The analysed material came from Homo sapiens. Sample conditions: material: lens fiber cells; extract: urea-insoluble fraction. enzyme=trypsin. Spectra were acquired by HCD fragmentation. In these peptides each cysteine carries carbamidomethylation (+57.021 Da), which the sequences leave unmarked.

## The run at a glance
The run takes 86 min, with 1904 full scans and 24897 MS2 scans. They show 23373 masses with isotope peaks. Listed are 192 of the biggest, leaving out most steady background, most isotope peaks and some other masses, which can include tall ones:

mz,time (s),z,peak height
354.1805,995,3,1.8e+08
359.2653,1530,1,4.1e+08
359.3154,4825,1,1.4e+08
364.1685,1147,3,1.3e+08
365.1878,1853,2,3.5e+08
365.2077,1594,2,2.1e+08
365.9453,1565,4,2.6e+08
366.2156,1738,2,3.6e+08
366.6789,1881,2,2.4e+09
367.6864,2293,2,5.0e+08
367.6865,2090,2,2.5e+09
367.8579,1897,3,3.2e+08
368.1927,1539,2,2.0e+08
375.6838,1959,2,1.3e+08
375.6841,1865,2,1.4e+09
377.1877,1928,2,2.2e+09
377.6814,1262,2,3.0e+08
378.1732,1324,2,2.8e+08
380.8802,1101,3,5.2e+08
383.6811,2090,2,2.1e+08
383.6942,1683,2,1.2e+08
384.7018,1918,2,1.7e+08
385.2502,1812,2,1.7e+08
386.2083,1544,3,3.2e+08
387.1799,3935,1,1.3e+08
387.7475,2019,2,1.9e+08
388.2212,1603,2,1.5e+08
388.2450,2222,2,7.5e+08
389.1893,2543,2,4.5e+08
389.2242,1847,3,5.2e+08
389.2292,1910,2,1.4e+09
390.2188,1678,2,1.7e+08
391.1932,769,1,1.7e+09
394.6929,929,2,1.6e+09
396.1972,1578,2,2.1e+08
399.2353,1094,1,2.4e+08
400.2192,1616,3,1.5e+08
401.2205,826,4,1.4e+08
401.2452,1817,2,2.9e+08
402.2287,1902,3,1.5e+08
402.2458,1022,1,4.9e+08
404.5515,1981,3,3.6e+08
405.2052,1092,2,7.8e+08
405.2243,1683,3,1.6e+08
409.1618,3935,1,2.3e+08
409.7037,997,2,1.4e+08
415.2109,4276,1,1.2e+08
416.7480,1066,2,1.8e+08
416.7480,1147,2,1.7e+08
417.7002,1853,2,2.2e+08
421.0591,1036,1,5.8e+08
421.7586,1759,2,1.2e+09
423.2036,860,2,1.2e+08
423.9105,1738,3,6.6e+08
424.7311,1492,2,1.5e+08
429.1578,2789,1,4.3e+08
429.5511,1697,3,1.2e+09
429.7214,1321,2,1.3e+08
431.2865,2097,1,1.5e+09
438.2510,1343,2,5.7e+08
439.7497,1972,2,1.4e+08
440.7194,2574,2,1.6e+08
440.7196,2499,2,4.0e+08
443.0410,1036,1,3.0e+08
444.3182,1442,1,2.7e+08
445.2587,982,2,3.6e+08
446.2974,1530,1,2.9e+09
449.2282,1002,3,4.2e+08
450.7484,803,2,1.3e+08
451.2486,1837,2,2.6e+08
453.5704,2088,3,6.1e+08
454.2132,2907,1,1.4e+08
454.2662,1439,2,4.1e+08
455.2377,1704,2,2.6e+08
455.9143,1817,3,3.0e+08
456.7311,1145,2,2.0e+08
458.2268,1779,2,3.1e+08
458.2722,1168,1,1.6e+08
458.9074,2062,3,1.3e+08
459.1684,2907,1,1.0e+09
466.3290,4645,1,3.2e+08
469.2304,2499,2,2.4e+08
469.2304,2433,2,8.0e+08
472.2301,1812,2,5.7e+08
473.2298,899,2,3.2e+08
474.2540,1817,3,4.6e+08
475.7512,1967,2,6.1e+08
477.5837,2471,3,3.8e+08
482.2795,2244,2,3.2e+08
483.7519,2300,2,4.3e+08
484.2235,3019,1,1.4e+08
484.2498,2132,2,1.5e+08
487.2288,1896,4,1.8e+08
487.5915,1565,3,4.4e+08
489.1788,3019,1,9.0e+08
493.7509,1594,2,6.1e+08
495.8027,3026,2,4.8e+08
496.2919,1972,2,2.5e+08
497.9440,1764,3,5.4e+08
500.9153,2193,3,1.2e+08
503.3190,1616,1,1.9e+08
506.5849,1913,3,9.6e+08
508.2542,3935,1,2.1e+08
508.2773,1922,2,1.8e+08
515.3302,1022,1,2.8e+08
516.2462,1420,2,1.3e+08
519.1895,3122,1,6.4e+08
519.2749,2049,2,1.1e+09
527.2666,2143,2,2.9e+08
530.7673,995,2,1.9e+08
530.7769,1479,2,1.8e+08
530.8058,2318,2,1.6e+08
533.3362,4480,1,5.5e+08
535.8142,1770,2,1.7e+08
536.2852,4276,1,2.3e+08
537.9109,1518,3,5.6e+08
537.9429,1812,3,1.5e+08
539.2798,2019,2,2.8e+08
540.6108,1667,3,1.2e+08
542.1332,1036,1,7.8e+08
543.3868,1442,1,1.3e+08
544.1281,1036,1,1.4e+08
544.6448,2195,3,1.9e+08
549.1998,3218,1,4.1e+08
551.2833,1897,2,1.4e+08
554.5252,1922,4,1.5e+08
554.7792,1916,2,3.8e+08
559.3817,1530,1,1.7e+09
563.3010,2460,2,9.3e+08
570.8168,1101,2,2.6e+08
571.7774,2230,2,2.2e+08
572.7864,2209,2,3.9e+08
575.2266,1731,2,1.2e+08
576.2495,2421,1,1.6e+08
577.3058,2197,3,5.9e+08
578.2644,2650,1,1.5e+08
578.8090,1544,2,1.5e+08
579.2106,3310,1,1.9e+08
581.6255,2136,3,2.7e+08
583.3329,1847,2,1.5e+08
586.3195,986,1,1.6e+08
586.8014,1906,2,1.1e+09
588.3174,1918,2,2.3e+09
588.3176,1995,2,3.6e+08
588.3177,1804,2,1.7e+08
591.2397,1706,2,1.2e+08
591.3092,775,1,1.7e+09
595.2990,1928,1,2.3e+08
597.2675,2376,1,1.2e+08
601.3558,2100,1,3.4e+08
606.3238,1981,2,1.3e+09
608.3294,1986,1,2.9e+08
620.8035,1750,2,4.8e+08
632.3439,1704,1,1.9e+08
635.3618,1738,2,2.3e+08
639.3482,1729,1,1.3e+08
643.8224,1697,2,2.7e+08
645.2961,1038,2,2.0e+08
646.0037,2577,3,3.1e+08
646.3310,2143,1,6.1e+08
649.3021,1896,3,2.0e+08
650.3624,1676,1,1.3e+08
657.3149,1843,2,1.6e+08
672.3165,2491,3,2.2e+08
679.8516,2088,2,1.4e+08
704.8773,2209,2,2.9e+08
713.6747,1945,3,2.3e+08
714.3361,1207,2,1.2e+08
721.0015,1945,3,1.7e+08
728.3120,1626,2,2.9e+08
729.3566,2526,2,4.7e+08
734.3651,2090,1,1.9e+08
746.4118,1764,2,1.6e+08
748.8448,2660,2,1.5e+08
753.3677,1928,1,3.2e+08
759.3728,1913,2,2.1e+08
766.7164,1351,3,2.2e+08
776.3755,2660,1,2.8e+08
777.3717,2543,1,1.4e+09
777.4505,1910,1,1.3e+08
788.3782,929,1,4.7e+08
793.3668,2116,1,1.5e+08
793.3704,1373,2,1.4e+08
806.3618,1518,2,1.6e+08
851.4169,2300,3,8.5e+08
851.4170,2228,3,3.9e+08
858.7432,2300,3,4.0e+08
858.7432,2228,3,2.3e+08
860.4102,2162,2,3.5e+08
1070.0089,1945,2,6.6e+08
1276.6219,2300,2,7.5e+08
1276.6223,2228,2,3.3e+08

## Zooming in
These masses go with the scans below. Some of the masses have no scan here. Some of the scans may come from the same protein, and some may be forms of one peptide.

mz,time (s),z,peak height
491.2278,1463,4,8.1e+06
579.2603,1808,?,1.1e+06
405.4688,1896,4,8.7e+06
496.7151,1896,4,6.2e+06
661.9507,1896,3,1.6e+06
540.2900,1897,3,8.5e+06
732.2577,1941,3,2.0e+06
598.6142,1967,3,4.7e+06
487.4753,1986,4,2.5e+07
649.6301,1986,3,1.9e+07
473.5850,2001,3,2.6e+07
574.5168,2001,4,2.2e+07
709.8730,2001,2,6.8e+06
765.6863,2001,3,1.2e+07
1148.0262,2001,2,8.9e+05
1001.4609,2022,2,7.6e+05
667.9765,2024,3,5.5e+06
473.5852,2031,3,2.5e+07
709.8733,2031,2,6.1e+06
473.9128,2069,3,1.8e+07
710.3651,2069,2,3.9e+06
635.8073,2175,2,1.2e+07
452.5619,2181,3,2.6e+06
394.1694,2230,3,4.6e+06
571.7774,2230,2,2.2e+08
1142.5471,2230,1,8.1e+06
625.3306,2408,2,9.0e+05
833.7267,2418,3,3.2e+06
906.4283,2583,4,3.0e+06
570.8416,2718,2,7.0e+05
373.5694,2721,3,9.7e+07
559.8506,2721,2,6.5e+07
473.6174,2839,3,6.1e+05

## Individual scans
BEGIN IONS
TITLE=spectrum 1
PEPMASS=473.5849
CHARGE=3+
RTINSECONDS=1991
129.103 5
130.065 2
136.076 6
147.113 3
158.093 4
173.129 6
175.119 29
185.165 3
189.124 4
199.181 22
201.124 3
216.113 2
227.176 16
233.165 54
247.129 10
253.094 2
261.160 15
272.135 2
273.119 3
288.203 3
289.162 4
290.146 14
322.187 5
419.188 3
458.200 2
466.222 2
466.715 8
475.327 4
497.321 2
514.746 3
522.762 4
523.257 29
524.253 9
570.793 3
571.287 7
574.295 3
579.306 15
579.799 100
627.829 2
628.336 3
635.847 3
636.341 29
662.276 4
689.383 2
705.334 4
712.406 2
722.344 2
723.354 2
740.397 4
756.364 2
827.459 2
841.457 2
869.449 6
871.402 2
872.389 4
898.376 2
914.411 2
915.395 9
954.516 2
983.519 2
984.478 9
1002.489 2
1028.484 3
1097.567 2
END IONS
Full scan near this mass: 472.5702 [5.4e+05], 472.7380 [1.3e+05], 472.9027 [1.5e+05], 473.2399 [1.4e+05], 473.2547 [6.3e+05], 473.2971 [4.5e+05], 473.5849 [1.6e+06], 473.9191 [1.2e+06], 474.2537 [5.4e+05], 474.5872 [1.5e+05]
Proposed sequence: FLLINRNEEN(+0.98)R (prob. 0.98)
From: Solute carrier family 2, facilitated glucose transporter member 1 (SLC2A1, P11166)
Matched peaks:
175.119,y1
290.146,y2
419.188,y3
662.276,y5
466.715,y7^2
523.257,y8^2
579.799,y9^2
636.341,y10^2
261.160,b2
158.093,y1-NH3
272.135,y2-H2O
273.119,y2-NH3
914.411,y7-H2O
915.395,y7-NH3
458.200,y7-NH3^2
1028.484,y8-NH3
514.746,y8-NH3^2
570.793,y9-H2O^2
571.287,y9-NH3^2
627.829,y10-NH3^2
233.165,a2
199.181,internal LL-CO
227.176,internal LL
497.321,internal LINR
628.336,y10-NH3^2 iso1

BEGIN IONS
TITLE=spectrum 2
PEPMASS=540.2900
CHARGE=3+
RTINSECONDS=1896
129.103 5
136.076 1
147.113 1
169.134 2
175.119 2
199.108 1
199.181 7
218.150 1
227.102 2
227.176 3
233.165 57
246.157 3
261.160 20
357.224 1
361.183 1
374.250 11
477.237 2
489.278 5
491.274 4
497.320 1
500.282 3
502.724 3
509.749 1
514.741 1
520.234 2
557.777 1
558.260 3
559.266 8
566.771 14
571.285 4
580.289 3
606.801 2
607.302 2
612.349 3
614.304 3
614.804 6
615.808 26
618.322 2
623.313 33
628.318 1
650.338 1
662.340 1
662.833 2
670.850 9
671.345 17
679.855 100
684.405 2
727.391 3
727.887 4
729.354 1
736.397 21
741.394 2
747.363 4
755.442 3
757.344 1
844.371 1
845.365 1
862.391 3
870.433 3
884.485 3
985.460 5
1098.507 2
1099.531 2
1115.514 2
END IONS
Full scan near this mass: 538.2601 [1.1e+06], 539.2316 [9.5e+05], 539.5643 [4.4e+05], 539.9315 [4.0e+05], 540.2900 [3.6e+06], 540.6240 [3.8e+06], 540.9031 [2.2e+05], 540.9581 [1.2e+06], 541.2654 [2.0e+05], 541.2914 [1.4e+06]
Against scan 1, the neutral mass is about 200.12 Da heavier. The peaks in common include scan 1's b2. Moved by the same mass, divided by the ion's charge: that scan's y5 to 862.391 (y7 here), y7^2 to 566.771 (y9^2 here), y9^2 to 679.855 (y11^2 here), y10^2 to 736.397 (y12^2 here).
Proposed sequence: FLLINRN(+0.98)EEN(+0.98)RAK (prob. 0.99)
From: Solute carrier family 2, facilitated glucose transporter member 1 (SLC2A1, P11166)
Matched peaks:
147.113,y1
218.150,y2
489.278,y4
618.322,y5
747.363,y6
862.391,y7
509.749,y8^2
566.771,y9^2
679.855,y11^2
736.397,y12^2
261.160,b2
623.313,b10^2
129.103,y1-H2O
357.224,y3-NH3
729.354,y6-H2O
845.365,y7-NH3
1115.514,y9-NH3
558.260,y9-NH3^2
670.850,y11-H2O^2
671.345,y11-NH3^2
727.391,y12-H2O^2
614.304,b10-H2O^2
233.165,a2
199.181,internal LL-CO
227.176,internal LL
497.320,internal LINR
727.887,y12-H2O^2 iso1

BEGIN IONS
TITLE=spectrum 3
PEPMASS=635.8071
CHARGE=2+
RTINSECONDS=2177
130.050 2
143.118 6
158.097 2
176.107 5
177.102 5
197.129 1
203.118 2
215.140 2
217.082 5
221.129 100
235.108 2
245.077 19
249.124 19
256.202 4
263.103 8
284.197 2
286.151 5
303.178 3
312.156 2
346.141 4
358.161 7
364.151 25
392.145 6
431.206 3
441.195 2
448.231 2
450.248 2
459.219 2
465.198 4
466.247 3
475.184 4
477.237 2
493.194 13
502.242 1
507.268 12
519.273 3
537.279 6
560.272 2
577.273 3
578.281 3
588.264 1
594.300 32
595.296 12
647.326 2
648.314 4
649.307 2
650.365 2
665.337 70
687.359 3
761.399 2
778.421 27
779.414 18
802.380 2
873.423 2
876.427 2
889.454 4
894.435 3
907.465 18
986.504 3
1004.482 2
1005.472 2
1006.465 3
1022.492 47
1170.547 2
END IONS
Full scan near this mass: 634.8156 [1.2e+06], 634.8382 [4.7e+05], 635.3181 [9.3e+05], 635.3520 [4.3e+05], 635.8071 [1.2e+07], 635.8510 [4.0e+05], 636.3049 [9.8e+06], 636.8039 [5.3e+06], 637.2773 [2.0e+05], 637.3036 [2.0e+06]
Proposed sequence: TFDEIASGFRQ (prob. 0.99)
From: Solute carrier family 2, facilitated glucose transporter member 1 (SLC2A1, P11166)
Matched peaks:
303.178,y2
450.248,y3
507.268,y4
594.300,y5
665.337,y6
778.421,y7
907.465,y8
1022.492,y9
249.124,b2
364.151,b3
493.194,b4
130.050,y1-NH3
286.151,y2-NH3
577.273,y5-NH3
647.326,y6-H2O
648.314,y6-NH3
761.399,y7-NH3
889.454,y8-H2O
1004.482,y9-H2O
1005.472,y9-NH3
346.141,b3-H2O
475.184,b4-H2O
588.264,b5-H2O
221.129,a2
465.198,a4
217.082,internal DE-CO
235.108,internal FD-CO
245.077,internal DE
263.103,internal FD
358.161,internal DEI
392.145,internal FDE
448.231,internal SGFR

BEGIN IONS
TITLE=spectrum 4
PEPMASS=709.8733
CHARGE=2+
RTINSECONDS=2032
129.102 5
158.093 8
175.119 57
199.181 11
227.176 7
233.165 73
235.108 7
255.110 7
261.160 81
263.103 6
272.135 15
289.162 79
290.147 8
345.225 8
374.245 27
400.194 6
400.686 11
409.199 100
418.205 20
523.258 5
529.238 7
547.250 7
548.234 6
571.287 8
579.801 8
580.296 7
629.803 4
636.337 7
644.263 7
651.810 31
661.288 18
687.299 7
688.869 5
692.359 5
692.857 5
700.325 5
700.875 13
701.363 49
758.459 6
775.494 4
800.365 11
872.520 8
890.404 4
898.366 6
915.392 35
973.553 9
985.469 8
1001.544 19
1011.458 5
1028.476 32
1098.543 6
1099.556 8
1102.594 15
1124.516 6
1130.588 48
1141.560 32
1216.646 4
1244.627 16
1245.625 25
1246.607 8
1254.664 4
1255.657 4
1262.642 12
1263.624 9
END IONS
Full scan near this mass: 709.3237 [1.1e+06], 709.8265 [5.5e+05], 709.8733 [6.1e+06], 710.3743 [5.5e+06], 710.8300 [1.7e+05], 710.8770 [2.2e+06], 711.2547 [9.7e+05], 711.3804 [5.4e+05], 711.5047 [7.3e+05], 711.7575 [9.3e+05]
Same neutral mass as scan 1, at another charge. A modification may sit on another residue here, which would move the fragments between the two sites. Shared peaks include that scan's b2, y1, y8^2, y9^2 and y10^2.
Proposed sequence: FLLIN(+0.98)RNEENR (prob. 0.99)
From: Solute carrier family 2, facilitated glucose transporter member 1 (SLC2A1, P11166)
Matched peaks:
175.119,y1
289.162,y2
418.205,y3
547.250,y4
661.288,y5
409.199,y6^2
523.258,y8^2
579.801,y9^2
636.337,y10^2
261.160,b2
374.245,b3
758.459,b6
1001.544,b8
1130.588,b9
1244.627,b10
158.093,y1-NH3
272.135,y2-NH3
400.194,y3-H2O
529.238,y4-H2O
644.263,y5-NH3
800.365,y6-NH3
400.686,y6-NH3^2
915.392,y7-NH3
1028.476,y8-NH3
1141.560,y9-NH3
571.287,y9-NH3^2
233.165,a2
973.553,a8
1102.594,a9
700.875,p-H2O^2
701.363,p-NH3^2
199.181,internal LL-CO
227.176,internal LL
1245.625,b10 iso1

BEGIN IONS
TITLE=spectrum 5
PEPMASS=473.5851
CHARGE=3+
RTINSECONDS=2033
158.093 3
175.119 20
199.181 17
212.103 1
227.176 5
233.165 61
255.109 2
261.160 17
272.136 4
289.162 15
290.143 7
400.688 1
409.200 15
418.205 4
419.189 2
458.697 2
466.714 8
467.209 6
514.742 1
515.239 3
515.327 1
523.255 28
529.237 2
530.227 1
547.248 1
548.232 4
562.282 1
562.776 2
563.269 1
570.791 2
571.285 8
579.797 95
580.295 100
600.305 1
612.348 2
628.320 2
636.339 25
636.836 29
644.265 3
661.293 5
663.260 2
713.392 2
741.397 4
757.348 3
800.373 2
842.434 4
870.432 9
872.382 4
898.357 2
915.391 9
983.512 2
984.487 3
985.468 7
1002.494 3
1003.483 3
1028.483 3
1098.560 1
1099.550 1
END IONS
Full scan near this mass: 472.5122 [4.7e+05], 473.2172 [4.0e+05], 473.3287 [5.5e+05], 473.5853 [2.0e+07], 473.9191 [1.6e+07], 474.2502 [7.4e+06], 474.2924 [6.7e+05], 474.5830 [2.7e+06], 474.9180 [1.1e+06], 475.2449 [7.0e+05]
The same precursor as scan 1. A modification may sit on another residue here, which would move the fragments between the two sites. Recurring here: scan 1's b2, y1, y7^2, y8^2, y9^2 and y10^2.
Proposed sequence: FLLIN(+0.98)RNEENR (prob. 0.99)
From: Solute carrier family 2, facilitated glucose transporter member 1 (SLC2A1, P11166)
Matched peaks:
175.119,y1
289.162,y2
418.205,y3
547.248,y4
661.293,y5
409.200,y6^2
466.714,y7^2
523.255,y8^2
579.797,y9^2
636.339,y10^2
261.160,b2
158.093,y1-NH3
272.136,y2-NH3
529.237,y4-H2O
644.265,y5-NH3
800.373,y6-NH3
400.688,y6-NH3^2
915.391,y7-NH3
1028.483,y8-NH3
514.742,y8-NH3^2
570.791,y9-H2O^2
571.285,y9-NH3^2
233.165,a2
199.181,internal LL-CO
227.176,internal LL
580.295,y9^2 iso1
636.836,y10^2 iso1

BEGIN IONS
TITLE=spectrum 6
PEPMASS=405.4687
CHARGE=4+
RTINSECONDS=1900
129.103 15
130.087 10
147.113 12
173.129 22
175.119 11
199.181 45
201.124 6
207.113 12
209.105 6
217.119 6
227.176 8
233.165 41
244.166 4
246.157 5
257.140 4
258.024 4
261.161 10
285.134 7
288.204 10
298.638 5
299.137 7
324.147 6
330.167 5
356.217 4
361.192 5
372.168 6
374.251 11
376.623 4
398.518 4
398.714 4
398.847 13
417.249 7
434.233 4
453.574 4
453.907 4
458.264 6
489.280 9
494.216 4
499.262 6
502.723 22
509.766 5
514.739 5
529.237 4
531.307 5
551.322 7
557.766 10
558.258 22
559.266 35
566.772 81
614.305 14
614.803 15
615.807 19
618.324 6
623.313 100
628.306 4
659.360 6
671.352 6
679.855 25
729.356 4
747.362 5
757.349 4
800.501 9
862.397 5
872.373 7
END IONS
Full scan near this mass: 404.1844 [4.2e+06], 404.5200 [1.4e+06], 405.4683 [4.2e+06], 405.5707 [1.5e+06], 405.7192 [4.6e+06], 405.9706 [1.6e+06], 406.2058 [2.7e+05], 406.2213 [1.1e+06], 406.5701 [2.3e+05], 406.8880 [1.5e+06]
Same neutral mass as scan 2, at another charge and at about the same time. Shared peaks include scan 2's b10^2, y1, y4, y5, y6, y7, y9^2 and y11^2.
Proposed sequence: FLLINRN(+0.98)EEN(+0.98)RAK (prob. 0.90) or FLLIN(+0.98)RNEEN(+0.98)RAK (prob. 0.10)
These differ only in where the modification sits.
From: Solute carrier family 2, facilitated glucose transporter member 1 (SLC2A1, P11166)
Matched peaks, assuming the first:
147.113,y1
374.251,y3
489.280,y4
618.324,y5
747.362,y6
862.397,y7
566.772,y9^2
679.855,y11^2
453.574,y11^3
261.161,b2
623.313,b10^2
129.103,y1-H2O
130.087,y1-NH3
201.124,y2-NH3
729.356,y6-H2O
557.766,y9-H2O^2
558.258,y9-NH3^2
671.352,y11-NH3^2
614.305,b10-H2O^2
614.803,b10-NH3^2
233.165,a2
199.181,internal LL-CO
227.176,internal LL
499.262,internal INRN(+0.98)
453.907,y11^3 iso1

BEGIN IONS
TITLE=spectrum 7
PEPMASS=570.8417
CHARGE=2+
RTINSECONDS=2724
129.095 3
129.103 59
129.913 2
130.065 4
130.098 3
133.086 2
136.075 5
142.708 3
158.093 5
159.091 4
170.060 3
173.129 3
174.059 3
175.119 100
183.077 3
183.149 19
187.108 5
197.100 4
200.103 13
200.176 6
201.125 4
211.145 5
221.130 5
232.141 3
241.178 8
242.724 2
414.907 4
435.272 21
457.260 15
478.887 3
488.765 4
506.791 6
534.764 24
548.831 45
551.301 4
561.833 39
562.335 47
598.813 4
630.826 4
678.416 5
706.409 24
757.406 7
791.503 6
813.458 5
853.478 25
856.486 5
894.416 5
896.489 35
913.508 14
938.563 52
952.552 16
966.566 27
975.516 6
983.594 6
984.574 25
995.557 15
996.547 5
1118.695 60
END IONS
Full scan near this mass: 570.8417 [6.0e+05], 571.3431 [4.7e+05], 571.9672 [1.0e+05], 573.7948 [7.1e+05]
Proposed sequence: KVTILELFR and a sodium ion in place of a proton (+21.982 Da), position not fixed by the fragments (prob. 0.90)
From: Solute carrier family 2, facilitated glucose transporter member 1 (SLC2A1, P11166)
Matched peaks:
175.119,y1
435.272,y3
913.508,y7
457.260,y7^2
506.791,y8^2
706.409,b6
966.566,b8
158.093,y1-NH3
896.489,y7-NH3
995.557,y8-NH3
211.145,b2-NH3
200.176,a2
678.416,a6
938.563,a8
561.833,p-H2O^2
562.335,p-NH3^2
173.129,internal VT-CO
201.125,internal VT

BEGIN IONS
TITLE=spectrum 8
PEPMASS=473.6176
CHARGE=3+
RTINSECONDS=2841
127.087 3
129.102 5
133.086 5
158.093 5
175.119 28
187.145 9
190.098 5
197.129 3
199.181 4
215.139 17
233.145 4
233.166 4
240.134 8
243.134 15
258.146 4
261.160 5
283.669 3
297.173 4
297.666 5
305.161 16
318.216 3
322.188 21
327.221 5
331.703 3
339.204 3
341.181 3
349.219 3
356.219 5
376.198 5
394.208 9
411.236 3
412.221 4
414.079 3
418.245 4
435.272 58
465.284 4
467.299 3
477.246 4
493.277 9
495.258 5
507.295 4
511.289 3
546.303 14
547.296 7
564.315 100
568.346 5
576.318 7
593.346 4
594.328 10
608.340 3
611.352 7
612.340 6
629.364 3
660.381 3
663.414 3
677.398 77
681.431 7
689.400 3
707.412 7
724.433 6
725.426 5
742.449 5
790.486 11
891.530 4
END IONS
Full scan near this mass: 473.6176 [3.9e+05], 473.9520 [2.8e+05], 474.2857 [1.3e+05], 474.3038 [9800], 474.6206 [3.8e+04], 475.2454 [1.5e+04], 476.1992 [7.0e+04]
Proposed sequence: EKK(+43.01)VTILELFR (prob. 0.85)
From: Solute carrier family 2, facilitated glucose transporter member 1 (SLC2A1, P11166)
Matched peaks:
175.119,y1
322.188,y2
435.272,y3
564.315,y4
677.398,y5
339.204,y5^2
790.486,y6
891.530,y7
258.146,b2
629.364,b5
742.449,b6
158.093,y1-NH3
305.161,y2-NH3
418.245,y3-NH3
546.303,y4-H2O
660.381,y5-NH3
240.134,b2-H2O
411.236,b3-H2O
412.221,b3-NH3
511.289,b4-NH3
611.352,b5-H2O
612.340,b5-NH3
724.433,b6-H2O
725.426,b6-NH3
187.145,internal TI-CO
197.129,internal TI-H2O
215.139,internal TI
233.166,internal LF-CO
243.134,internal LE
261.160,internal LF
356.219,internal ILE

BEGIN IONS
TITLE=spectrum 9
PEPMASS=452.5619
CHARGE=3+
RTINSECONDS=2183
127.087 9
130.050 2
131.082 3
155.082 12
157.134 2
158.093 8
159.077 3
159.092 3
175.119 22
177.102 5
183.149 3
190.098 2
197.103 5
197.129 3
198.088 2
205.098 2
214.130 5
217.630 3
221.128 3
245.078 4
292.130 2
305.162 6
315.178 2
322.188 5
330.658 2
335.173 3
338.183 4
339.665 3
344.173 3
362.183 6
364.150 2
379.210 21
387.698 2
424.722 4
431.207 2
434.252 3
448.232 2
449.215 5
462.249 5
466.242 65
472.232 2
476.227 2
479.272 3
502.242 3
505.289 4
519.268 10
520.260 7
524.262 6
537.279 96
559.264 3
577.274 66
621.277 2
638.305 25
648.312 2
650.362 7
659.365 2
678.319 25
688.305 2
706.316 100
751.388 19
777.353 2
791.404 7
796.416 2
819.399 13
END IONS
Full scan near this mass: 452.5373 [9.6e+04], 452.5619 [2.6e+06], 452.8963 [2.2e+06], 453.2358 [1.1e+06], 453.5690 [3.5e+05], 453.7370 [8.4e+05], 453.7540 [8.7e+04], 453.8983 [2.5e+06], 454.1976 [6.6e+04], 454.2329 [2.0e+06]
Proposed sequence: GRTFDEIASGFR (prob. 0.99)
From: Solute carrier family 2, facilitated glucose transporter member 1 (SLC2A1, P11166)
Matched peaks:
175.119,y1
322.188,y2
379.210,y3
466.242,y4
537.279,y5
650.362,y6
214.130,b2
315.178,b3
158.093,b3^2
462.249,b4
577.274,b5
706.316,b6
819.399,b7
305.162,y2-NH3
362.183,y3-NH3
448.232,y4-H2O
449.215,y4-NH3
519.268,y5-H2O
197.103,b2-NH3
559.264,b5-H2O
688.305,b6-H2O
434.252,a4
678.319,a6
791.404,a7
131.082,internal AS-CO
159.077,internal AS
177.102,internal GF-CO
205.098,internal GF
245.078,internal DE
292.130,internal SGF
364.150,internal TFD

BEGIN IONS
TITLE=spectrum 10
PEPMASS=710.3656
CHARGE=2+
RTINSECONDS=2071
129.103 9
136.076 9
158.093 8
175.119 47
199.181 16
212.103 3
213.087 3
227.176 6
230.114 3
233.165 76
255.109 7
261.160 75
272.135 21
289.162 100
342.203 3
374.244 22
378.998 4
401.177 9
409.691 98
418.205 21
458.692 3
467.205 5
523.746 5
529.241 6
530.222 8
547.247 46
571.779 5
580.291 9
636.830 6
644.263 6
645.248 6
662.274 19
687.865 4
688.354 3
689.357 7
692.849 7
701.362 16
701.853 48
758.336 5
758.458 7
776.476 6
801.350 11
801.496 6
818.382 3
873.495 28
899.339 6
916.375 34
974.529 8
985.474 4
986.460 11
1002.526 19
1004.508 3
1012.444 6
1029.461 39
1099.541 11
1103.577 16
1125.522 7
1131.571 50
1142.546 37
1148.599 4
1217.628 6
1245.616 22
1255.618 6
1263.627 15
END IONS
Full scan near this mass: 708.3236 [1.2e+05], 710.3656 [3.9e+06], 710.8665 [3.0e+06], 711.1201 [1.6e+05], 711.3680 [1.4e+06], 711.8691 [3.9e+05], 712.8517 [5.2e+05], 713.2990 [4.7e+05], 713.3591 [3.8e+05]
Relative to scan 5, this peptide measures about 0.98 Da heavier. The peaks in common include scan 5's b2, y1, y2, y3 and y4. Moved by the same mass, divided by the ion's charge: that scan's y5 to 662.274, y6^2 to 409.691, y7^2 to 467.205, y8^2 to 523.746, y9^2 to 580.291.
Proposed sequence: FLLIN(+0.98)RN(+0.98)EENR (prob. 0.99)
From: Solute carrier family 2, facilitated glucose transporter member 1 (SLC2A1, P11166)
Matched peaks:
175.119,y1
289.162,y2
418.205,y3
547.247,y4
662.274,y5
818.382,y6
409.691,y6^2
467.205,y7^2
523.746,y8^2
580.291,y9^2
636.830,y10^2
261.160,b2
374.244,b3
758.458,b6
1002.526,b8
1131.571,b9
1245.616,b10
158.093,y1-NH3
272.135,y2-NH3
401.177,y3-NH3
529.241,y4-H2O
530.222,y4-NH3
644.263,y5-H2O
645.248,y5-NH3
801.350,y6-NH3
916.375,y7-NH3
458.692,y7-NH3^2
1029.461,y8-NH3
1142.546,y9-NH3
571.779,y9-NH3^2
1255.618,y10-NH3
233.165,a2
974.529,a8
1103.577,a9
701.362,p-H2O^2
701.853,p-NH3^2
199.181,internal LL-CO
227.176,internal LL
342.203,internal LIN(+0.98)

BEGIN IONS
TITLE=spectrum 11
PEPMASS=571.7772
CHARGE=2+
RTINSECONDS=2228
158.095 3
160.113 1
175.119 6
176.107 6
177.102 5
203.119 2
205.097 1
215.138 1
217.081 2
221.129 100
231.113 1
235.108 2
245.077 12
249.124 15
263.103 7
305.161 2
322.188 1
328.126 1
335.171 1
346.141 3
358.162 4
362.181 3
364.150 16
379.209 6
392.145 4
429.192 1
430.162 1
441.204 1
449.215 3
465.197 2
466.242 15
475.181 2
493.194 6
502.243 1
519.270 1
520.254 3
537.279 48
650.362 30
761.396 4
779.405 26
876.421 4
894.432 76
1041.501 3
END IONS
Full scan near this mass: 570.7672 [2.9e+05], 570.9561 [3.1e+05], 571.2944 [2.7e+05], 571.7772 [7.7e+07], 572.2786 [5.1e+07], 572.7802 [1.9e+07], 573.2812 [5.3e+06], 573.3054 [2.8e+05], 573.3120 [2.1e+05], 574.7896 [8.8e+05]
Compared with scan 3, this peptide measures about 128.06 Da lighter. Recurring here: scan 3's b2, b3 and b4. Moved by the same mass: scan 3's y2 to 175.119 (y1 here), y3 to 322.188 (y2 here), y4 to 379.209 (y3 here), y5 to 466.242 (y4 here), y6 to 537.279 (y5 here).
Proposed sequence: TFDEIASGFR (prob. 0.99)
From: Solute carrier family 2, facilitated glucose transporter member 1 (SLC2A1, P11166)
Matched peaks:
175.119,y1
322.188,y2
379.209,y3
466.242,y4
537.279,y5
650.362,y6
779.405,y7
894.432,y8
1041.501,y9
249.124,b2
364.150,b3
493.194,b4
158.095,y1-NH3
305.161,y2-NH3
362.181,y3-NH3
449.215,y4-NH3
519.270,y5-H2O
520.254,y5-NH3
761.396,y7-H2O
876.421,y8-H2O
231.113,b2-H2O
346.141,b3-H2O
475.181,b4-H2O
221.129,a2
465.197,a4
177.102,internal GF-CO
205.097,internal GF
217.081,internal DE-CO
235.108,internal FD-CO
245.077,internal DE
263.103,internal FD
358.162,internal DEI
392.145,internal FDE

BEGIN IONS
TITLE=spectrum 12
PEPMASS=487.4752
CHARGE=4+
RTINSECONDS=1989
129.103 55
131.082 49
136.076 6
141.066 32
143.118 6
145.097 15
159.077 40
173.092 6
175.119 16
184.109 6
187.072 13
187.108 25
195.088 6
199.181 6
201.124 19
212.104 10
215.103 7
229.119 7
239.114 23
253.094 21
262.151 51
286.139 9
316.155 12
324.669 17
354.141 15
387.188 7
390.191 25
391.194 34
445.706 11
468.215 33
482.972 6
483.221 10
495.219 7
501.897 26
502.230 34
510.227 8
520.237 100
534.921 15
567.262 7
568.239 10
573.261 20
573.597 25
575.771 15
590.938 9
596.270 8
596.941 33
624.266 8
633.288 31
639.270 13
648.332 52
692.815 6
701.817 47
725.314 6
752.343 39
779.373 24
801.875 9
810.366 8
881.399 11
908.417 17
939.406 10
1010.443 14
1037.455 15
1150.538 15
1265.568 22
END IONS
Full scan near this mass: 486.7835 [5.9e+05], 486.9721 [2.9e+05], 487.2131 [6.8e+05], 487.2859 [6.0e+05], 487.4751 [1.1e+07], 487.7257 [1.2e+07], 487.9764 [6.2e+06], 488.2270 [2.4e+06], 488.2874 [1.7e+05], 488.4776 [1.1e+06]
Proposed sequence: GTADVTHDLQ(+0.98)EMKEESR (prob. 0.99)
From: Solute carrier family 2, facilitated glucose transporter member 1 (SLC2A1, P11166)
Matched peaks:
175.119,y1
262.151,y2
391.194,y3
520.237,y4
648.332,y5
324.669,y5^2
779.373,y6
390.191,y6^2
908.417,y7
1037.455,y8
1150.538,y9
575.771,y9^2
1265.568,y10
633.288,y10^2
701.817,y11^2
468.215,y11^3
752.343,y12^2
501.897,y12^3
801.875,y13^2
534.921,y13^3
573.261,y14^3
596.941,y15^3
159.077,b2
502.230,y4-H2O
316.155,y5-NH3^2
445.706,y7-H2O^2
510.227,y8-H2O^2
567.262,y9-NH3^2
692.815,y11-H2O^2
141.066,b2-H2O
212.104,b3-H2O
131.082,a2
482.972,p-H2O^4
483.221,p-NH3^4
145.097,internal TA-CO
173.092,internal TA
187.072,internal AD
187.108,internal DV-CO
201.124,internal VT
215.103,internal DV
229.119,internal DL
239.114,internal TH
253.094,internal HD
286.139,internal ADV
354.141,internal THD
387.188,internal KEE
495.219,internal HDLQ(+0.98)
573.597,y14^3 iso1

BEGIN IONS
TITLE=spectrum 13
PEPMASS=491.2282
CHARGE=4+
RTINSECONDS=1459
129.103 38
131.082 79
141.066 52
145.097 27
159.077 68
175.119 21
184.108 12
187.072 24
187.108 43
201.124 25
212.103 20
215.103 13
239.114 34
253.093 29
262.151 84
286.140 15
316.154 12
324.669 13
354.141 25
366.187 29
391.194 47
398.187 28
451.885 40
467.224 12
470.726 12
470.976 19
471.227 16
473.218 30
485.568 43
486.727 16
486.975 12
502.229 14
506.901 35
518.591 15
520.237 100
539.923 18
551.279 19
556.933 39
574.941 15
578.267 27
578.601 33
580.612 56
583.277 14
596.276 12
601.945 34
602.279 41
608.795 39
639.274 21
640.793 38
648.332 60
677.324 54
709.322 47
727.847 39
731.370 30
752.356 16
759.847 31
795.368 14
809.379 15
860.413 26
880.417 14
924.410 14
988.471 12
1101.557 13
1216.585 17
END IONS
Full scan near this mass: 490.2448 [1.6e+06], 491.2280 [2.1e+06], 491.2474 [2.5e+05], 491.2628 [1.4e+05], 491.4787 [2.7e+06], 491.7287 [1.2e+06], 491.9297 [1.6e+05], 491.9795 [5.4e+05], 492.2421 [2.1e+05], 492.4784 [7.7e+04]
Relative to scan 12, the neutral mass is about 15.01 Da heavier. Recurring here: scan 12's b2, y1, y2, y3, y4, y5 and y5^2. Shifted by that mass, divided by the ion's charge: scan 12's y9^2 to 583.277, y10^2 to 640.793, y11^2 to 709.322, y11^3 to 473.218, y12^2 to 759.847.
Proposed sequence: GTADVTHDLQEM(+15.99)KEESR (prob. 0.99)
From: Solute carrier family 2, facilitated glucose transporter member 1 (SLC2A1, P11166)
Matched peaks:
175.119,y1
262.151,y2
391.194,y3
520.237,y4
648.332,y5
324.669,y5^2
795.368,y6
398.187,y6^2
924.410,y7
583.277,y9^2
640.793,y10^2
709.322,y11^2
473.218,y11^3
759.847,y12^2
506.901,y12^3
809.379,y13^2
539.923,y13^3
578.267,y14^3
601.945,y15^3
159.077,b2
502.229,y4-H2O
316.154,y5-NH3^2
731.370,y6-CH4SO
366.187,y6-CH4SO^2
860.413,y7-CH4SO
988.471,y8-CH4SO
1101.557,y9-CH4SO
551.279,y9-CH4SO^2
1216.585,y10-CH4SO
608.795,y10-CH4SO^2
677.324,y11-CH4SO^2
727.847,y12-CH4SO^2
141.066,b2-H2O
212.103,b3-H2O
131.082,a2
486.727,p-H2O^4
486.975,p-NH3^4
187.072,internal AD
187.108,internal DV-CO
201.124,internal VT
215.103,internal DV
239.114,internal TH
253.093,internal HD
286.140,internal ADV
354.141,internal THD
467.224,internal THDL
578.601,y14^3 iso1
602.279,y15^3 iso1

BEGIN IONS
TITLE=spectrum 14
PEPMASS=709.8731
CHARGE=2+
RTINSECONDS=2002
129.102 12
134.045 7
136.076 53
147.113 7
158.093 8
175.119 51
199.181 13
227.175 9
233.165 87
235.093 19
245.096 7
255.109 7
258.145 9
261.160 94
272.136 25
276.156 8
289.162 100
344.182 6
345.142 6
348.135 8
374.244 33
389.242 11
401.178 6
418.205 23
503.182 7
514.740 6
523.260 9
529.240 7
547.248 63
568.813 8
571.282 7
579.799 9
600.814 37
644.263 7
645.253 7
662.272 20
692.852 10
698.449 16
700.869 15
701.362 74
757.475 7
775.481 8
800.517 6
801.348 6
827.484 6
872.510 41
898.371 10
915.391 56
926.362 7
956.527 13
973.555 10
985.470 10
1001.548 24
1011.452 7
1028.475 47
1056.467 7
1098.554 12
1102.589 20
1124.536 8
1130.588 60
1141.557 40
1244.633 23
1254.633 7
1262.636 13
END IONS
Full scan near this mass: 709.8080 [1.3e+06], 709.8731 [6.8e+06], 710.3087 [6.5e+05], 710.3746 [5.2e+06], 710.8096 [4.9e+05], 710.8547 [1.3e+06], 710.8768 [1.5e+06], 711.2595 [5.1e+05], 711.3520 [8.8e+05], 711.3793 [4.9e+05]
The same precursor as scan 4. A modification may sit on another residue here, which would move the fragments between the two sites. Recurring here: scan 4's b9, b10, y1, y2, y3, y4, y8^2 and y9^2.
Proposed sequence: FLLINRN(+0.98)EENR (prob. 0.99)
From: Solute carrier family 2, facilitated glucose transporter member 1 (SLC2A1, P11166)
Matched peaks:
175.119,y1
289.162,y2
418.205,y3
547.248,y4
662.272,y5
523.260,y8^2
579.799,y9^2
261.160,b2
374.244,b3
757.475,b6
872.510,b7
1001.548,b8
1130.588,b9
1244.633,b10
158.093,y1-NH3
272.136,y2-NH3
401.178,y3-NH3
529.240,y4-H2O
644.263,y5-H2O
645.253,y5-NH3
801.348,y6-NH3
915.391,y7-NH3
1028.475,y8-NH3
514.740,y8-NH3^2
1141.557,y9-NH3
571.282,y9-NH3^2
1254.633,y10-NH3
233.165,a2
973.555,a8
1102.589,a9
700.869,p-H2O^2
701.362,p-NH3^2
199.181,internal LL-CO
227.175,internal LL

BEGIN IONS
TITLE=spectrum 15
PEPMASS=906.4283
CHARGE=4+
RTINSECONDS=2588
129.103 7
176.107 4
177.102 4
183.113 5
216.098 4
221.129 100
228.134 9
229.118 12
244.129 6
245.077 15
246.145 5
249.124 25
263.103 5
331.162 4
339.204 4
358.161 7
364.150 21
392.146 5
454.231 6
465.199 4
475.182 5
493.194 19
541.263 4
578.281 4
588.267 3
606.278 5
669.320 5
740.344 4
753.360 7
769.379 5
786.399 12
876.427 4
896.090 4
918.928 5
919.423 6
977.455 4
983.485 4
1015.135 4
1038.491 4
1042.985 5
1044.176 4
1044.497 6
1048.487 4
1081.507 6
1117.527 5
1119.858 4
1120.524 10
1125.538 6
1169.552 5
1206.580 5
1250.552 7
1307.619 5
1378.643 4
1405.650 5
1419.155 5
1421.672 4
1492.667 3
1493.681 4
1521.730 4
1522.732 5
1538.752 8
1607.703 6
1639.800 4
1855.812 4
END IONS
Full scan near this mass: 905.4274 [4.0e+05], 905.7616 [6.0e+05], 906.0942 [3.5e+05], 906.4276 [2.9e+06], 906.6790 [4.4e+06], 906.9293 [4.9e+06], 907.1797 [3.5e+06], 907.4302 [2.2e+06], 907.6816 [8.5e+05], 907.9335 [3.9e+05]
Proposed sequence: TFDEIASGFRQ(+0.98)GGASQSDKTPEELFHPLGADSQV (prob. 0.40) or TFDEIASGFRQGGASQ(+0.98)SDKTPEELFHPLGADSQV (prob. 0.40)
These differ only in where the modification sits.
From: Solute carrier family 2, facilitated glucose transporter member 1 (SLC2A1, P11166), if the peptide is right
Matched peaks, assuming the first:
246.145,y2
786.399,y8
1538.752,y14
1639.800,y15
1044.176,y30^3
1125.538,y32^3
249.124,b2
364.150,b3
493.194,b4
606.278,b5
1855.812,b18
1042.985,b20^2
1419.155,b26^2
228.134,y2-H2O
229.118,y2-NH3
769.379,y8-NH3
1521.730,y14-NH3
1421.672,y27-NH3^2
475.182,b4-H2O
588.267,b5-H2O
221.129,a2
465.199,a4
578.281,a5
216.098,internal SQ
244.129,internal DK
245.077,internal DE
263.103,internal FD
331.162,internal SDK
339.204,internal PLGA
358.161,internal DEI
392.146,internal FDE
454.231,internal PLGAD
541.263,internal PLGADS
753.360,internal PEELFH
1522.732,y14-NH3 iso1

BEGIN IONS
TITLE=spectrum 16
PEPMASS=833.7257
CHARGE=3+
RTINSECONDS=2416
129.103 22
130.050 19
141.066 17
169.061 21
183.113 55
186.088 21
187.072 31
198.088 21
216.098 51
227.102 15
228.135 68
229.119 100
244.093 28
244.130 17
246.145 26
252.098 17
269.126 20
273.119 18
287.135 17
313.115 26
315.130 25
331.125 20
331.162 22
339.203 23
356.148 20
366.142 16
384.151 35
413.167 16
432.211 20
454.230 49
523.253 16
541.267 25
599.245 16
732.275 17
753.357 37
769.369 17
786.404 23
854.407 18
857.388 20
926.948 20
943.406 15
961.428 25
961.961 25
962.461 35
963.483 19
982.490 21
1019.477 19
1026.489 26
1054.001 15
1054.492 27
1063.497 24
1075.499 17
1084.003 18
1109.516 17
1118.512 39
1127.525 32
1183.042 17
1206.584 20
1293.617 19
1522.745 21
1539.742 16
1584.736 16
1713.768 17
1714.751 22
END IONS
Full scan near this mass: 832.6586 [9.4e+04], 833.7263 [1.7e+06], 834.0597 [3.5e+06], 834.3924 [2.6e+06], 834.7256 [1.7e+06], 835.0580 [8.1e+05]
Proposed sequence: Q(+0.98)GGASQSDKTPEELFHPLGADSQV (prob. 0.85)
From: Solute carrier family 2, facilitated glucose transporter member 1 (SLC2A1, P11166)
Matched peaks:
246.145,y2
786.404,y8
187.072,b2
244.093,b3
315.130,b4
732.275,b8
961.428,b10
1713.768,b16
857.388,b16^2
962.461,b18^2
1026.489,b20^2
1084.003,b21^2
1127.525,b22^2
228.135,y2-H2O
229.119,y2-NH3
769.369,y8-NH3
169.061,b2-H2O
384.151,b5-H2O
599.245,b7-H2O
943.406,b10-H2O
1075.499,b21-NH3^2
1118.512,b22-H2O^2
1183.042,b23-NH3^2
216.098,a3
287.135,a4
186.088,internal GGA
227.102,internal PE
244.130,internal DK
273.119,internal GGAS
313.115,internal QSD-H2O
331.125,internal QSD
331.162,internal SDK
339.203,internal PLGA
356.148,internal PEE
432.211,internal SDKT
454.230,internal PLGAD
541.267,internal PLGADS
753.357,internal PEELFH

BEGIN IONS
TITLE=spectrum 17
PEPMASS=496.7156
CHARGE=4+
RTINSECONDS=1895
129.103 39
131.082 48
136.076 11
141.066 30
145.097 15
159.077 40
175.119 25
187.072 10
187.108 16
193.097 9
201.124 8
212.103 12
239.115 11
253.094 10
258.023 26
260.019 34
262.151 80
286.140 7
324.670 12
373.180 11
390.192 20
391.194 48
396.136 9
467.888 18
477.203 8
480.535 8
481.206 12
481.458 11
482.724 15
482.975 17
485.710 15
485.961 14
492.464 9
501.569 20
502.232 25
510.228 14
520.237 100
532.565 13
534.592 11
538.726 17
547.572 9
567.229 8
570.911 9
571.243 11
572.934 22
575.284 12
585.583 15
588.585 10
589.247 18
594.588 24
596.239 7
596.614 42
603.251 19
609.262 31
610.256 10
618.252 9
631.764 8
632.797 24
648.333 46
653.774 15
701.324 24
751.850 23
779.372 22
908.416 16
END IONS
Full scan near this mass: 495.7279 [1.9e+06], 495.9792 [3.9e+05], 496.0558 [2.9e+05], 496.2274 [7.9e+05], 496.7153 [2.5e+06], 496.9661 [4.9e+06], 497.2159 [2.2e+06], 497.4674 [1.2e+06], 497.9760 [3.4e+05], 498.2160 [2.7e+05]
Against scan 13, this peptide measures about 21.95 Da heavier. Recurring here: that scan's b2, y1, y2, y3, y4, y5 and y5^2. Moved by the same mass, divided by the ion's charge: that scan's y14^3 to 585.583, y15^3 to 609.262.
Proposed sequence: GTADVTHDLQEMKEESR plus a calcium ion in place of two protons (+37.947 Da), site not determined (prob. 0.90)
From: Solute carrier family 2, facilitated glucose transporter member 1 (SLC2A1, P11166)
Matched peaks:
175.119,y1
262.151,y2
391.194,y3
520.237,y4
648.333,y5
324.670,y5^2
779.372,y6
390.192,y6^2
908.416,y7
575.284,y9^2
632.797,y10^2
701.324,y11^2
467.888,y11^3
751.850,y12^2
501.569,y12^3
534.592,y13^3
585.583,y14^3
609.262,y15^3
159.077,b2
538.726,b10^2
373.180,y3-H2O
502.232,y4-H2O
510.228,y8-NH3^2
141.066,b2-H2O
212.103,b3-H2O
131.082,a2
492.464,p-NH3^4
201.124,internal VT
239.115,internal TH
253.094,internal HD

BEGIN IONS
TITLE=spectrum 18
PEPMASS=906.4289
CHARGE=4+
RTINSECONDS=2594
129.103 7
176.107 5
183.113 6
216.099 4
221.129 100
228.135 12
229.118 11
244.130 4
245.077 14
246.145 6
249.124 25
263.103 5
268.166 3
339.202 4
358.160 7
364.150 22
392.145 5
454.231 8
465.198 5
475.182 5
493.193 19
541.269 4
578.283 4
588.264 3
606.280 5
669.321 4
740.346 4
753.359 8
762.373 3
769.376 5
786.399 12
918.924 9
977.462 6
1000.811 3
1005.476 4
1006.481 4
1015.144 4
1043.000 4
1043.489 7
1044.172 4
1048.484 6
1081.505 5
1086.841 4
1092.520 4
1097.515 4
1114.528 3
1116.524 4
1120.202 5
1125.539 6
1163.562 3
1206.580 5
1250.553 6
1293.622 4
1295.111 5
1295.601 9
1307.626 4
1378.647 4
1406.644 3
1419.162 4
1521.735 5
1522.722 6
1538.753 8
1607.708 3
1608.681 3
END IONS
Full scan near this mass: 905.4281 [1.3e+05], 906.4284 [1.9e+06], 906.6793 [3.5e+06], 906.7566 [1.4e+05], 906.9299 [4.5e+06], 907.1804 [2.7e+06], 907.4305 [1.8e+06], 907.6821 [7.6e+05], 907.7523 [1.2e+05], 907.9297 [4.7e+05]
Proposed sequence: TFDEIASGFRQGGASQ(+0.98)SDKTPEELFHPLGADSQV (prob. 0.20) or TFDEIASGFRQ(+0.98)GGASQSDKTPEELFHPLGADSQV (prob. 0.20)
These differ only in where the modification sits.
From: Solute carrier family 2, facilitated glucose transporter member 1 (SLC2A1, P11166), if the peptide is right
Matched peaks, assuming the first:
246.145,y2
786.399,y8
1538.753,y14
1006.481,y29^3
1044.172,y30^3
1125.539,y32^3
249.124,b2
364.150,b3
493.193,b4
606.280,b5
1419.162,b26^2
1097.515,b31^3
228.135,y2-H2O
229.118,y2-NH3
769.376,y8-NH3
1521.735,y14-NH3
475.182,b4-H2O
588.264,b5-H2O
221.129,a2
465.198,a4
578.283,a5
216.099,internal SQ
244.130,internal DK
245.077,internal DE
263.103,internal FD
268.166,internal PLG
339.202,internal PLGA
358.160,internal DEI
392.145,internal FDE
454.231,internal PLGAD
753.359,internal PEELFH

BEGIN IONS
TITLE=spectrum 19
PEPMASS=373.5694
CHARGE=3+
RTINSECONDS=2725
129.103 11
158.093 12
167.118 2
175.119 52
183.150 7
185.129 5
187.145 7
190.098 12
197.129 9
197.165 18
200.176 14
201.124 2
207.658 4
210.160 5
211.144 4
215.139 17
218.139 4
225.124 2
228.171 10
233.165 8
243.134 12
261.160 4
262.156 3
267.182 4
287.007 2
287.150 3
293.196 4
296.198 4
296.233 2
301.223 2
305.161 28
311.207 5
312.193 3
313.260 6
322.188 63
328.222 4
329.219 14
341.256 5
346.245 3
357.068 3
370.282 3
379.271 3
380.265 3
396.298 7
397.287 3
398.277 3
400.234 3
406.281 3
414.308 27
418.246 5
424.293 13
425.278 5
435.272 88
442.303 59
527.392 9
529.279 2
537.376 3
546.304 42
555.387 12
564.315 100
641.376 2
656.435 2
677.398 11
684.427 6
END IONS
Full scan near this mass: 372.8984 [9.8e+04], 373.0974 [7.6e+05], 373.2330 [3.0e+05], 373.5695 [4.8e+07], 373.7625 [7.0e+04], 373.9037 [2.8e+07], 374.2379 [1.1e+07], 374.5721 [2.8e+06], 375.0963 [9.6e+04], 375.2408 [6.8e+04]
Compared with scan 7, the neutral mass is about 21.98 Da lighter. Recurring here: that scan's y1 and y3. Shifted by that mass: that scan's b6 to 684.427.
Proposed sequence: KVTILELFR (prob. 0.99)
From: Solute carrier family 2, facilitated glucose transporter member 1 (SLC2A1, P11166)
Matched peaks:
175.119,y1
322.188,y2
435.272,y3
218.139,y3^2
564.315,y4
677.398,y5
228.171,b2
329.219,b3
442.303,b4
555.387,b5
684.427,b6
158.093,y1-NH3
305.161,y2-NH3
418.246,y3-NH3
546.304,y4-H2O
210.160,b2-H2O
211.144,b2-NH3
311.207,b3-H2O
312.193,b3-NH3
424.293,b4-H2O
425.278,b4-NH3
537.376,b5-H2O
200.176,a2
301.223,a3
414.308,a4
527.392,a5
656.435,a6
187.145,internal TI-CO
197.129,internal TI-H2O
201.124,internal VT
215.139,internal TI
225.124,internal LE-H2O
233.165,internal LF-CO
243.134,internal LE
261.160,internal LF
328.222,internal TIL

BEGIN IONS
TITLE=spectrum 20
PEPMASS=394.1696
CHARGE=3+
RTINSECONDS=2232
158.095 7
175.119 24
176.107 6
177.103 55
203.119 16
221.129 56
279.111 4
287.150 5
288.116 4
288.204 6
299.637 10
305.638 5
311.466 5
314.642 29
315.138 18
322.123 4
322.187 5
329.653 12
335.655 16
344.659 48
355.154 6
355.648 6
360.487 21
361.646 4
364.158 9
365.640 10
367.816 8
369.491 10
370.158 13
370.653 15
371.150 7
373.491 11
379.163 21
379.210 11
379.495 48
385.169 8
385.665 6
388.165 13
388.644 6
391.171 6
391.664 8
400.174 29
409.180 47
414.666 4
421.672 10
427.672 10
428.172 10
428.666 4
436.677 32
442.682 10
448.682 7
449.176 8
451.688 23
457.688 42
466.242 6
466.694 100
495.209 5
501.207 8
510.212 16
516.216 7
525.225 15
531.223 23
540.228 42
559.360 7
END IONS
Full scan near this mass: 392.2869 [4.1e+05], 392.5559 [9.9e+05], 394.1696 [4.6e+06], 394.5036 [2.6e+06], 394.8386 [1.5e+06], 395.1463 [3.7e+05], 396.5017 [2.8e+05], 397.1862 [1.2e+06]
Proposed sequence: not identified

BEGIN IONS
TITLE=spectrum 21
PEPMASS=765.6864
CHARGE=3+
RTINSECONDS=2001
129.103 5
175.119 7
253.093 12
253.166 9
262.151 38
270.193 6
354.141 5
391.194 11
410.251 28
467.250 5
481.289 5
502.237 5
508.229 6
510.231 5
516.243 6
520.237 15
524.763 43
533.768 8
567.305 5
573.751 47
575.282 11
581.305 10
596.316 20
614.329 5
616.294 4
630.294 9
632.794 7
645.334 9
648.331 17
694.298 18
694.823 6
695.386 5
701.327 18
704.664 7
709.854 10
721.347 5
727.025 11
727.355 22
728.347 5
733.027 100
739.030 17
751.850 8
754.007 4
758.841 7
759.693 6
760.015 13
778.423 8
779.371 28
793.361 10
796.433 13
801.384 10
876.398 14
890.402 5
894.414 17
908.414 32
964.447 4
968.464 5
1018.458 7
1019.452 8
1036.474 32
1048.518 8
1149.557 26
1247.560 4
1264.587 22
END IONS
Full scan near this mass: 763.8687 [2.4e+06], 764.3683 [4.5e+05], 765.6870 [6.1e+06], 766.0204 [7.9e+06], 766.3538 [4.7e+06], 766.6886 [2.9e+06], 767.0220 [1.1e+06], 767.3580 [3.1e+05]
Against scan 17, this peptide measures about 311.20 Da heavier. Recurring here: scan 17's y4, y5, y6, y7, y9^2, y10^2, y11^2 and y12^2.
Proposed sequence: LRGT(+79.97)ADVTHDLQEMKEESR (prob. 0.98)
From: Solute carrier family 2, facilitated glucose transporter member 1 (SLC2A1, P11166)
Matched peaks:
175.119,y1
262.151,y2
391.194,y3
520.237,y4
648.331,y5
779.371,y6
908.414,y7
1036.474,y8
1149.557,y9
575.282,y9^2
1264.587,y10
632.794,y10^2
701.327,y11^2
751.850,y12^2
801.384,y13^2
270.193,b2
508.229,b4
694.298,b6
793.361,b7
894.414,b8
516.243,b9^2
573.751,b10^2
630.294,b11^2
758.841,b13^2
890.402,y7-H2O
1018.458,y8-H2O
1019.452,y8-NH3
510.231,y8-NH3^2
1247.560,y10-NH3
964.447,y17-H3PO4^2
253.166,b2-NH3
410.251,b4-H3PO4
481.289,b5-H3PO4
596.316,b6-H3PO4
695.386,b7-H3PO4
796.433,b8-H3PO4
876.398,b8-H2O
467.250,b9-H3PO4^2
1048.518,b10-H3PO4
524.763,b10-H3PO4^2
581.305,b11-H3PO4^2
645.334,b12-H3PO4^2
709.854,b13-H3PO4^2
968.464,b17-H3PO4^2
733.027,p-H3PO4^3
760.015,p-NH3^3
253.093,internal HD
354.141,internal THD
502.237,internal LQEM

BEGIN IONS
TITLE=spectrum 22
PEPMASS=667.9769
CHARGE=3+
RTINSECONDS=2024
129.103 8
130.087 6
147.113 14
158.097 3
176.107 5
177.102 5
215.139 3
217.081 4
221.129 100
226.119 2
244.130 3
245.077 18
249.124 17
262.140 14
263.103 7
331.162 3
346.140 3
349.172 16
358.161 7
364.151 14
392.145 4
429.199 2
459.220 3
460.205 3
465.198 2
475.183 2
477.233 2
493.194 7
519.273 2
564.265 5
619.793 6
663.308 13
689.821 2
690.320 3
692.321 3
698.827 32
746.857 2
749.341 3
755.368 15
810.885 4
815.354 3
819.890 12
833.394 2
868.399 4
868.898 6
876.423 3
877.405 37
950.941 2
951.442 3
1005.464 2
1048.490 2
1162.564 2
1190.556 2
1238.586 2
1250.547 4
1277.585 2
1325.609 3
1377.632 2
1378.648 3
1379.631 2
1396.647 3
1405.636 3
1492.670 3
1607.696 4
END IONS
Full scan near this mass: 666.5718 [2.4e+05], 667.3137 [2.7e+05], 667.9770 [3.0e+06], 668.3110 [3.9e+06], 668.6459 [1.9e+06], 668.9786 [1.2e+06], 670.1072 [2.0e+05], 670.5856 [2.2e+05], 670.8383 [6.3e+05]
Against scan 3, the neutral mass is about 731.31 Da heavier. Recurring here: that scan's b2, b3 and b4. Moved by the same mass: that scan's y4 to 1238.586 (y12 here), y5 to 1325.609 (y13 here), y6 to 1396.647 (y14 here).
Proposed sequence: TFDEIASGFRQ(+0.98)GGASQSDK (prob. 0.90)
From: Solute carrier family 2, facilitated glucose transporter member 1 (SLC2A1, P11166)
Matched peaks:
147.113,y1
262.140,y2
349.172,y3
477.233,y4
564.265,y5
692.321,y7
749.341,y8
1238.586,y12
619.793,y12^2
1325.609,y13
663.308,y13^2
1396.647,y14
698.827,y14^2
755.368,y15^2
819.890,y16^2
877.405,y17^2
950.941,y18^2
249.124,b2
364.151,b3
493.194,b4
129.103,y1-H2O
130.087,y1-NH3
244.130,y2-H2O
331.162,y3-H2O
459.220,y4-H2O
460.205,y4-NH3
1378.648,y14-H2O
1379.631,y14-NH3
689.821,y14-H2O^2
690.320,y14-NH3^2
746.857,y15-NH3^2
810.885,y16-H2O^2
868.399,y17-H2O^2
868.898,y17-NH3^2
346.140,b3-H2O
475.183,b4-H2O
221.129,a2
465.198,a4
217.081,internal DE-CO
245.077,internal DE
263.103,internal FD
358.161,internal DEI
392.145,internal FDE
429.199,internal DEIA
951.442,y18^2 iso1

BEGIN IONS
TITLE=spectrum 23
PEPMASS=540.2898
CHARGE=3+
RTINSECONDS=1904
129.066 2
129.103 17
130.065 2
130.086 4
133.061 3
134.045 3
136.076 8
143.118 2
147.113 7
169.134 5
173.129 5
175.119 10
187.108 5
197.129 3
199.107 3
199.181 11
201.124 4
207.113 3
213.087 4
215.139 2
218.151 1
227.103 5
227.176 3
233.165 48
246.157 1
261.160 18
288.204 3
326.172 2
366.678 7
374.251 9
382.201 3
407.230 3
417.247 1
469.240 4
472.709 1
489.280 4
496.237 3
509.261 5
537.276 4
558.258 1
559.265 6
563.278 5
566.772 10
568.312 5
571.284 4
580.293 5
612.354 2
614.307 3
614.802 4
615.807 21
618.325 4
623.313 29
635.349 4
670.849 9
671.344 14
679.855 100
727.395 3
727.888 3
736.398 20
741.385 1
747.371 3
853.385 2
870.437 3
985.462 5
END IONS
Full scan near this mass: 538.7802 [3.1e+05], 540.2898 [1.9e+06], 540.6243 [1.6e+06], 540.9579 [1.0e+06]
The same precursor as scan 2 and at about the same time. A modification may sit on another residue here, which would move the fragments between the two sites. The peaks in common include that scan's y1, y2, y4, y5, y6, y9^2, y11^2 and y12^2.
Proposed sequence: FLLIN(+0.98)RNEEN(+0.98)RAK (prob. 0.90) or FLLINRN(+0.98)EEN(+0.98)RAK (prob. 0.05)
These differ only in where the modification sits.
From: Solute carrier family 2, facilitated glucose transporter member 1 (SLC2A1, P11166)
Matched peaks, assuming the first:
147.113,y1
218.151,y2
374.251,y3
489.280,y4
618.325,y5
747.371,y6
509.261,y8^2
566.772,y9^2
679.855,y11^2
736.398,y12^2
261.160,b2
623.313,b10^2
129.103,y1-H2O
130.086,y1-NH3
201.124,y2-NH3
558.258,y9-NH3^2
670.849,y11-H2O^2
671.344,y11-NH3^2
727.395,y12-H2O^2
727.888,y12-NH3^2
614.307,b10-H2O^2
614.802,b10-NH3^2
233.165,a2
199.181,internal LL-CO
227.176,internal LL

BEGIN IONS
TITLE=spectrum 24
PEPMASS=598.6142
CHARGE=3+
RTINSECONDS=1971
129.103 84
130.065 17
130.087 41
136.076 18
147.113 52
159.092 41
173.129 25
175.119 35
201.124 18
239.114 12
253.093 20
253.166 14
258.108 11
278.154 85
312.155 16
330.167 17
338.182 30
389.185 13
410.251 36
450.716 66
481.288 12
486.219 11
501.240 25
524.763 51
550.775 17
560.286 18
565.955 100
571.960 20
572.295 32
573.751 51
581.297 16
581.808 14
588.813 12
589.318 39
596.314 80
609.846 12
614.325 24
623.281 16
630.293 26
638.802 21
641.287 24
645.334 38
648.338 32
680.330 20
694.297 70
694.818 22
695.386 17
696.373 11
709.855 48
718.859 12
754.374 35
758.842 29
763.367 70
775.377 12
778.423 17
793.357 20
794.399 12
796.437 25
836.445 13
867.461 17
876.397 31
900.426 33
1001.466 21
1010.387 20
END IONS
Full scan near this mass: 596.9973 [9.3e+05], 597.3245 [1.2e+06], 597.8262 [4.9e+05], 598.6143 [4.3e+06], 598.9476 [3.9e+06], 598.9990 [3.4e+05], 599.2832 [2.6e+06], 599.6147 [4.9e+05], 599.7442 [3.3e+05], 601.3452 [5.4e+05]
Compared with scan 21, the neutral mass is about 501.22 Da lighter. Shared peaks include scan 21's b6, b7, b10^2, b11^2 and b13^2. Shifted by that mass, divided by the ion's charge: scan 21's y5 to 147.113 (y1 here), y6 to 278.154 (y2 here), y9 to 648.338 (y5 here), y10 to 763.367 (y6 here), y11^2 to 450.716 (y7^2 here).
Proposed sequence: LRGT(+79.97)ADVTHDLQEMK (prob. 0.95)
From: Solute carrier family 2, facilitated glucose transporter member 1 (SLC2A1, P11166)
Matched peaks:
147.113,y1
278.154,y2
648.338,y5
763.367,y6
900.426,y7
450.716,y7^2
1001.466,y8
501.240,y8^2
550.775,y9^2
694.297,b6
793.357,b7
573.751,b10^2
630.293,b11^2
758.842,b13^2
129.103,y1-H2O
130.087,y1-NH3
389.185,y3-H2O
253.166,b2-NH3
410.251,b4-H3PO4
481.288,b5-H3PO4
596.314,b6-H3PO4
695.386,b7-H3PO4
796.437,b8-H3PO4
876.397,b8-H2O
524.763,b10-H3PO4^2
645.334,b12-H3PO4^2
709.855,b13-H3PO4^2
775.377,b14-H3PO4^2
565.955,p-H3PO4^3
173.129,internal VT-CO
201.124,internal VT
239.114,internal TH
253.093,internal HD
258.108,internal QE
338.182,internal VTH
486.219,internal DLQE

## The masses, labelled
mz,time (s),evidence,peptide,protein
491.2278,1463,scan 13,GTADVTHDLQEM(+15.99)KEESR,SLC2A1
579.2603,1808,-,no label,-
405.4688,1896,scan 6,FLLINRN(+0.98)EEN(+0.98)RAK (site uncertain),SLC2A1
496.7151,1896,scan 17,GTADVTHDLQEMKEESR + a calcium ion in place of two protons (+37.947 Da) (site open),SLC2A1
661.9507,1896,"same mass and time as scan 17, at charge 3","GTADVTHDLQEMKEESR and a calcium ion in place of two protons (+37.947 Da), position not fixed by the fragments",SLC2A1
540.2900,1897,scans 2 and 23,FLLINRN(+0.98)EEN(+0.98)RAK,SLC2A1
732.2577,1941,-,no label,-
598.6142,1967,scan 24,LRGT(+79.97)ADVTHDLQEMK,SLC2A1
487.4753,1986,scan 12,GTADVTHDLQ(+0.98)EMKEESR,SLC2A1
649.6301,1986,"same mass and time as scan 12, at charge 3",GTADVTHDLQ(+0.98)EMKEESR,SLC2A1
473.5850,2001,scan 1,FLLINRNEEN(+0.98)R,SLC2A1
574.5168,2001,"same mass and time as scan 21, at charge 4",LRGT(+79.97)ADVTHDLQEMKEESR,SLC2A1
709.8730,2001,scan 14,FLLINRN(+0.98)EENR,SLC2A1
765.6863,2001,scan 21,LRGT(+79.97)ADVTHDLQEMKEESR,SLC2A1
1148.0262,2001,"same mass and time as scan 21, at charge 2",LRGT(+79.97)ADVTHDLQEMKEESR,SLC2A1
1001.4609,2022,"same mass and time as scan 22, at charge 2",TFDEIASGFRQ(+0.98)GGASQSDK,SLC2A1
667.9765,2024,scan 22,TFDEIASGFRQ(+0.98)GGASQSDK,SLC2A1
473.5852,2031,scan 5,FLLIN(+0.98)RNEENR,SLC2A1
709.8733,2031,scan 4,FLLIN(+0.98)RNEENR,SLC2A1
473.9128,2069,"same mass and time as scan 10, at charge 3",FLLIN(+0.98)RN(+0.98)EENR,SLC2A1
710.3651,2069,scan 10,FLLIN(+0.98)RN(+0.98)EENR,SLC2A1
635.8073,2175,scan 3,TFDEIASGFRQ,SLC2A1
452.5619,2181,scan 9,GRTFDEIASGFR,SLC2A1
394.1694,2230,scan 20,no label,-
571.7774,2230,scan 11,TFDEIASGFR,SLC2A1
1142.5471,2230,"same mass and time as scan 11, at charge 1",TFDEIASGFR,SLC2A1
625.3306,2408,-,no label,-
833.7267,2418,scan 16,Q(+0.98)GGASQSDKTPEELFHPLGADSQV,SLC2A1
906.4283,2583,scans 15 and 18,TFDEIASGFRQ(+0.98)GGASQSDKTPEELFHPLGADSQV (only a guess),"SLC2A1, if the peptide is right"
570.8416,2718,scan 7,"KVTILELFR, carrying a sodium ion in place of a proton (+21.982 Da) at an undetermined site",SLC2A1
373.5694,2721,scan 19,KVTILELFR,SLC2A1
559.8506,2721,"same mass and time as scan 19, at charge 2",KVTILELFR,SLC2A1
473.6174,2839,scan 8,EKK(+43.01)VTILELFR,SLC2A1

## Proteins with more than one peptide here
- Scans 1, 2, 3, 4, 5, 6, 7, 8, 9, 10, 11, 12, 13, 14, 16, 17, 19, 21, 22, 23 and 24: 12 peptides of Solute carrier family 2, facilitated glucose transporter member 1 (SLC2A1, P11166). These scans cover residues 213-225, 231-249, 254-264 and 457-492 of its 492 residues. Scans 15 and 18 may belong here too.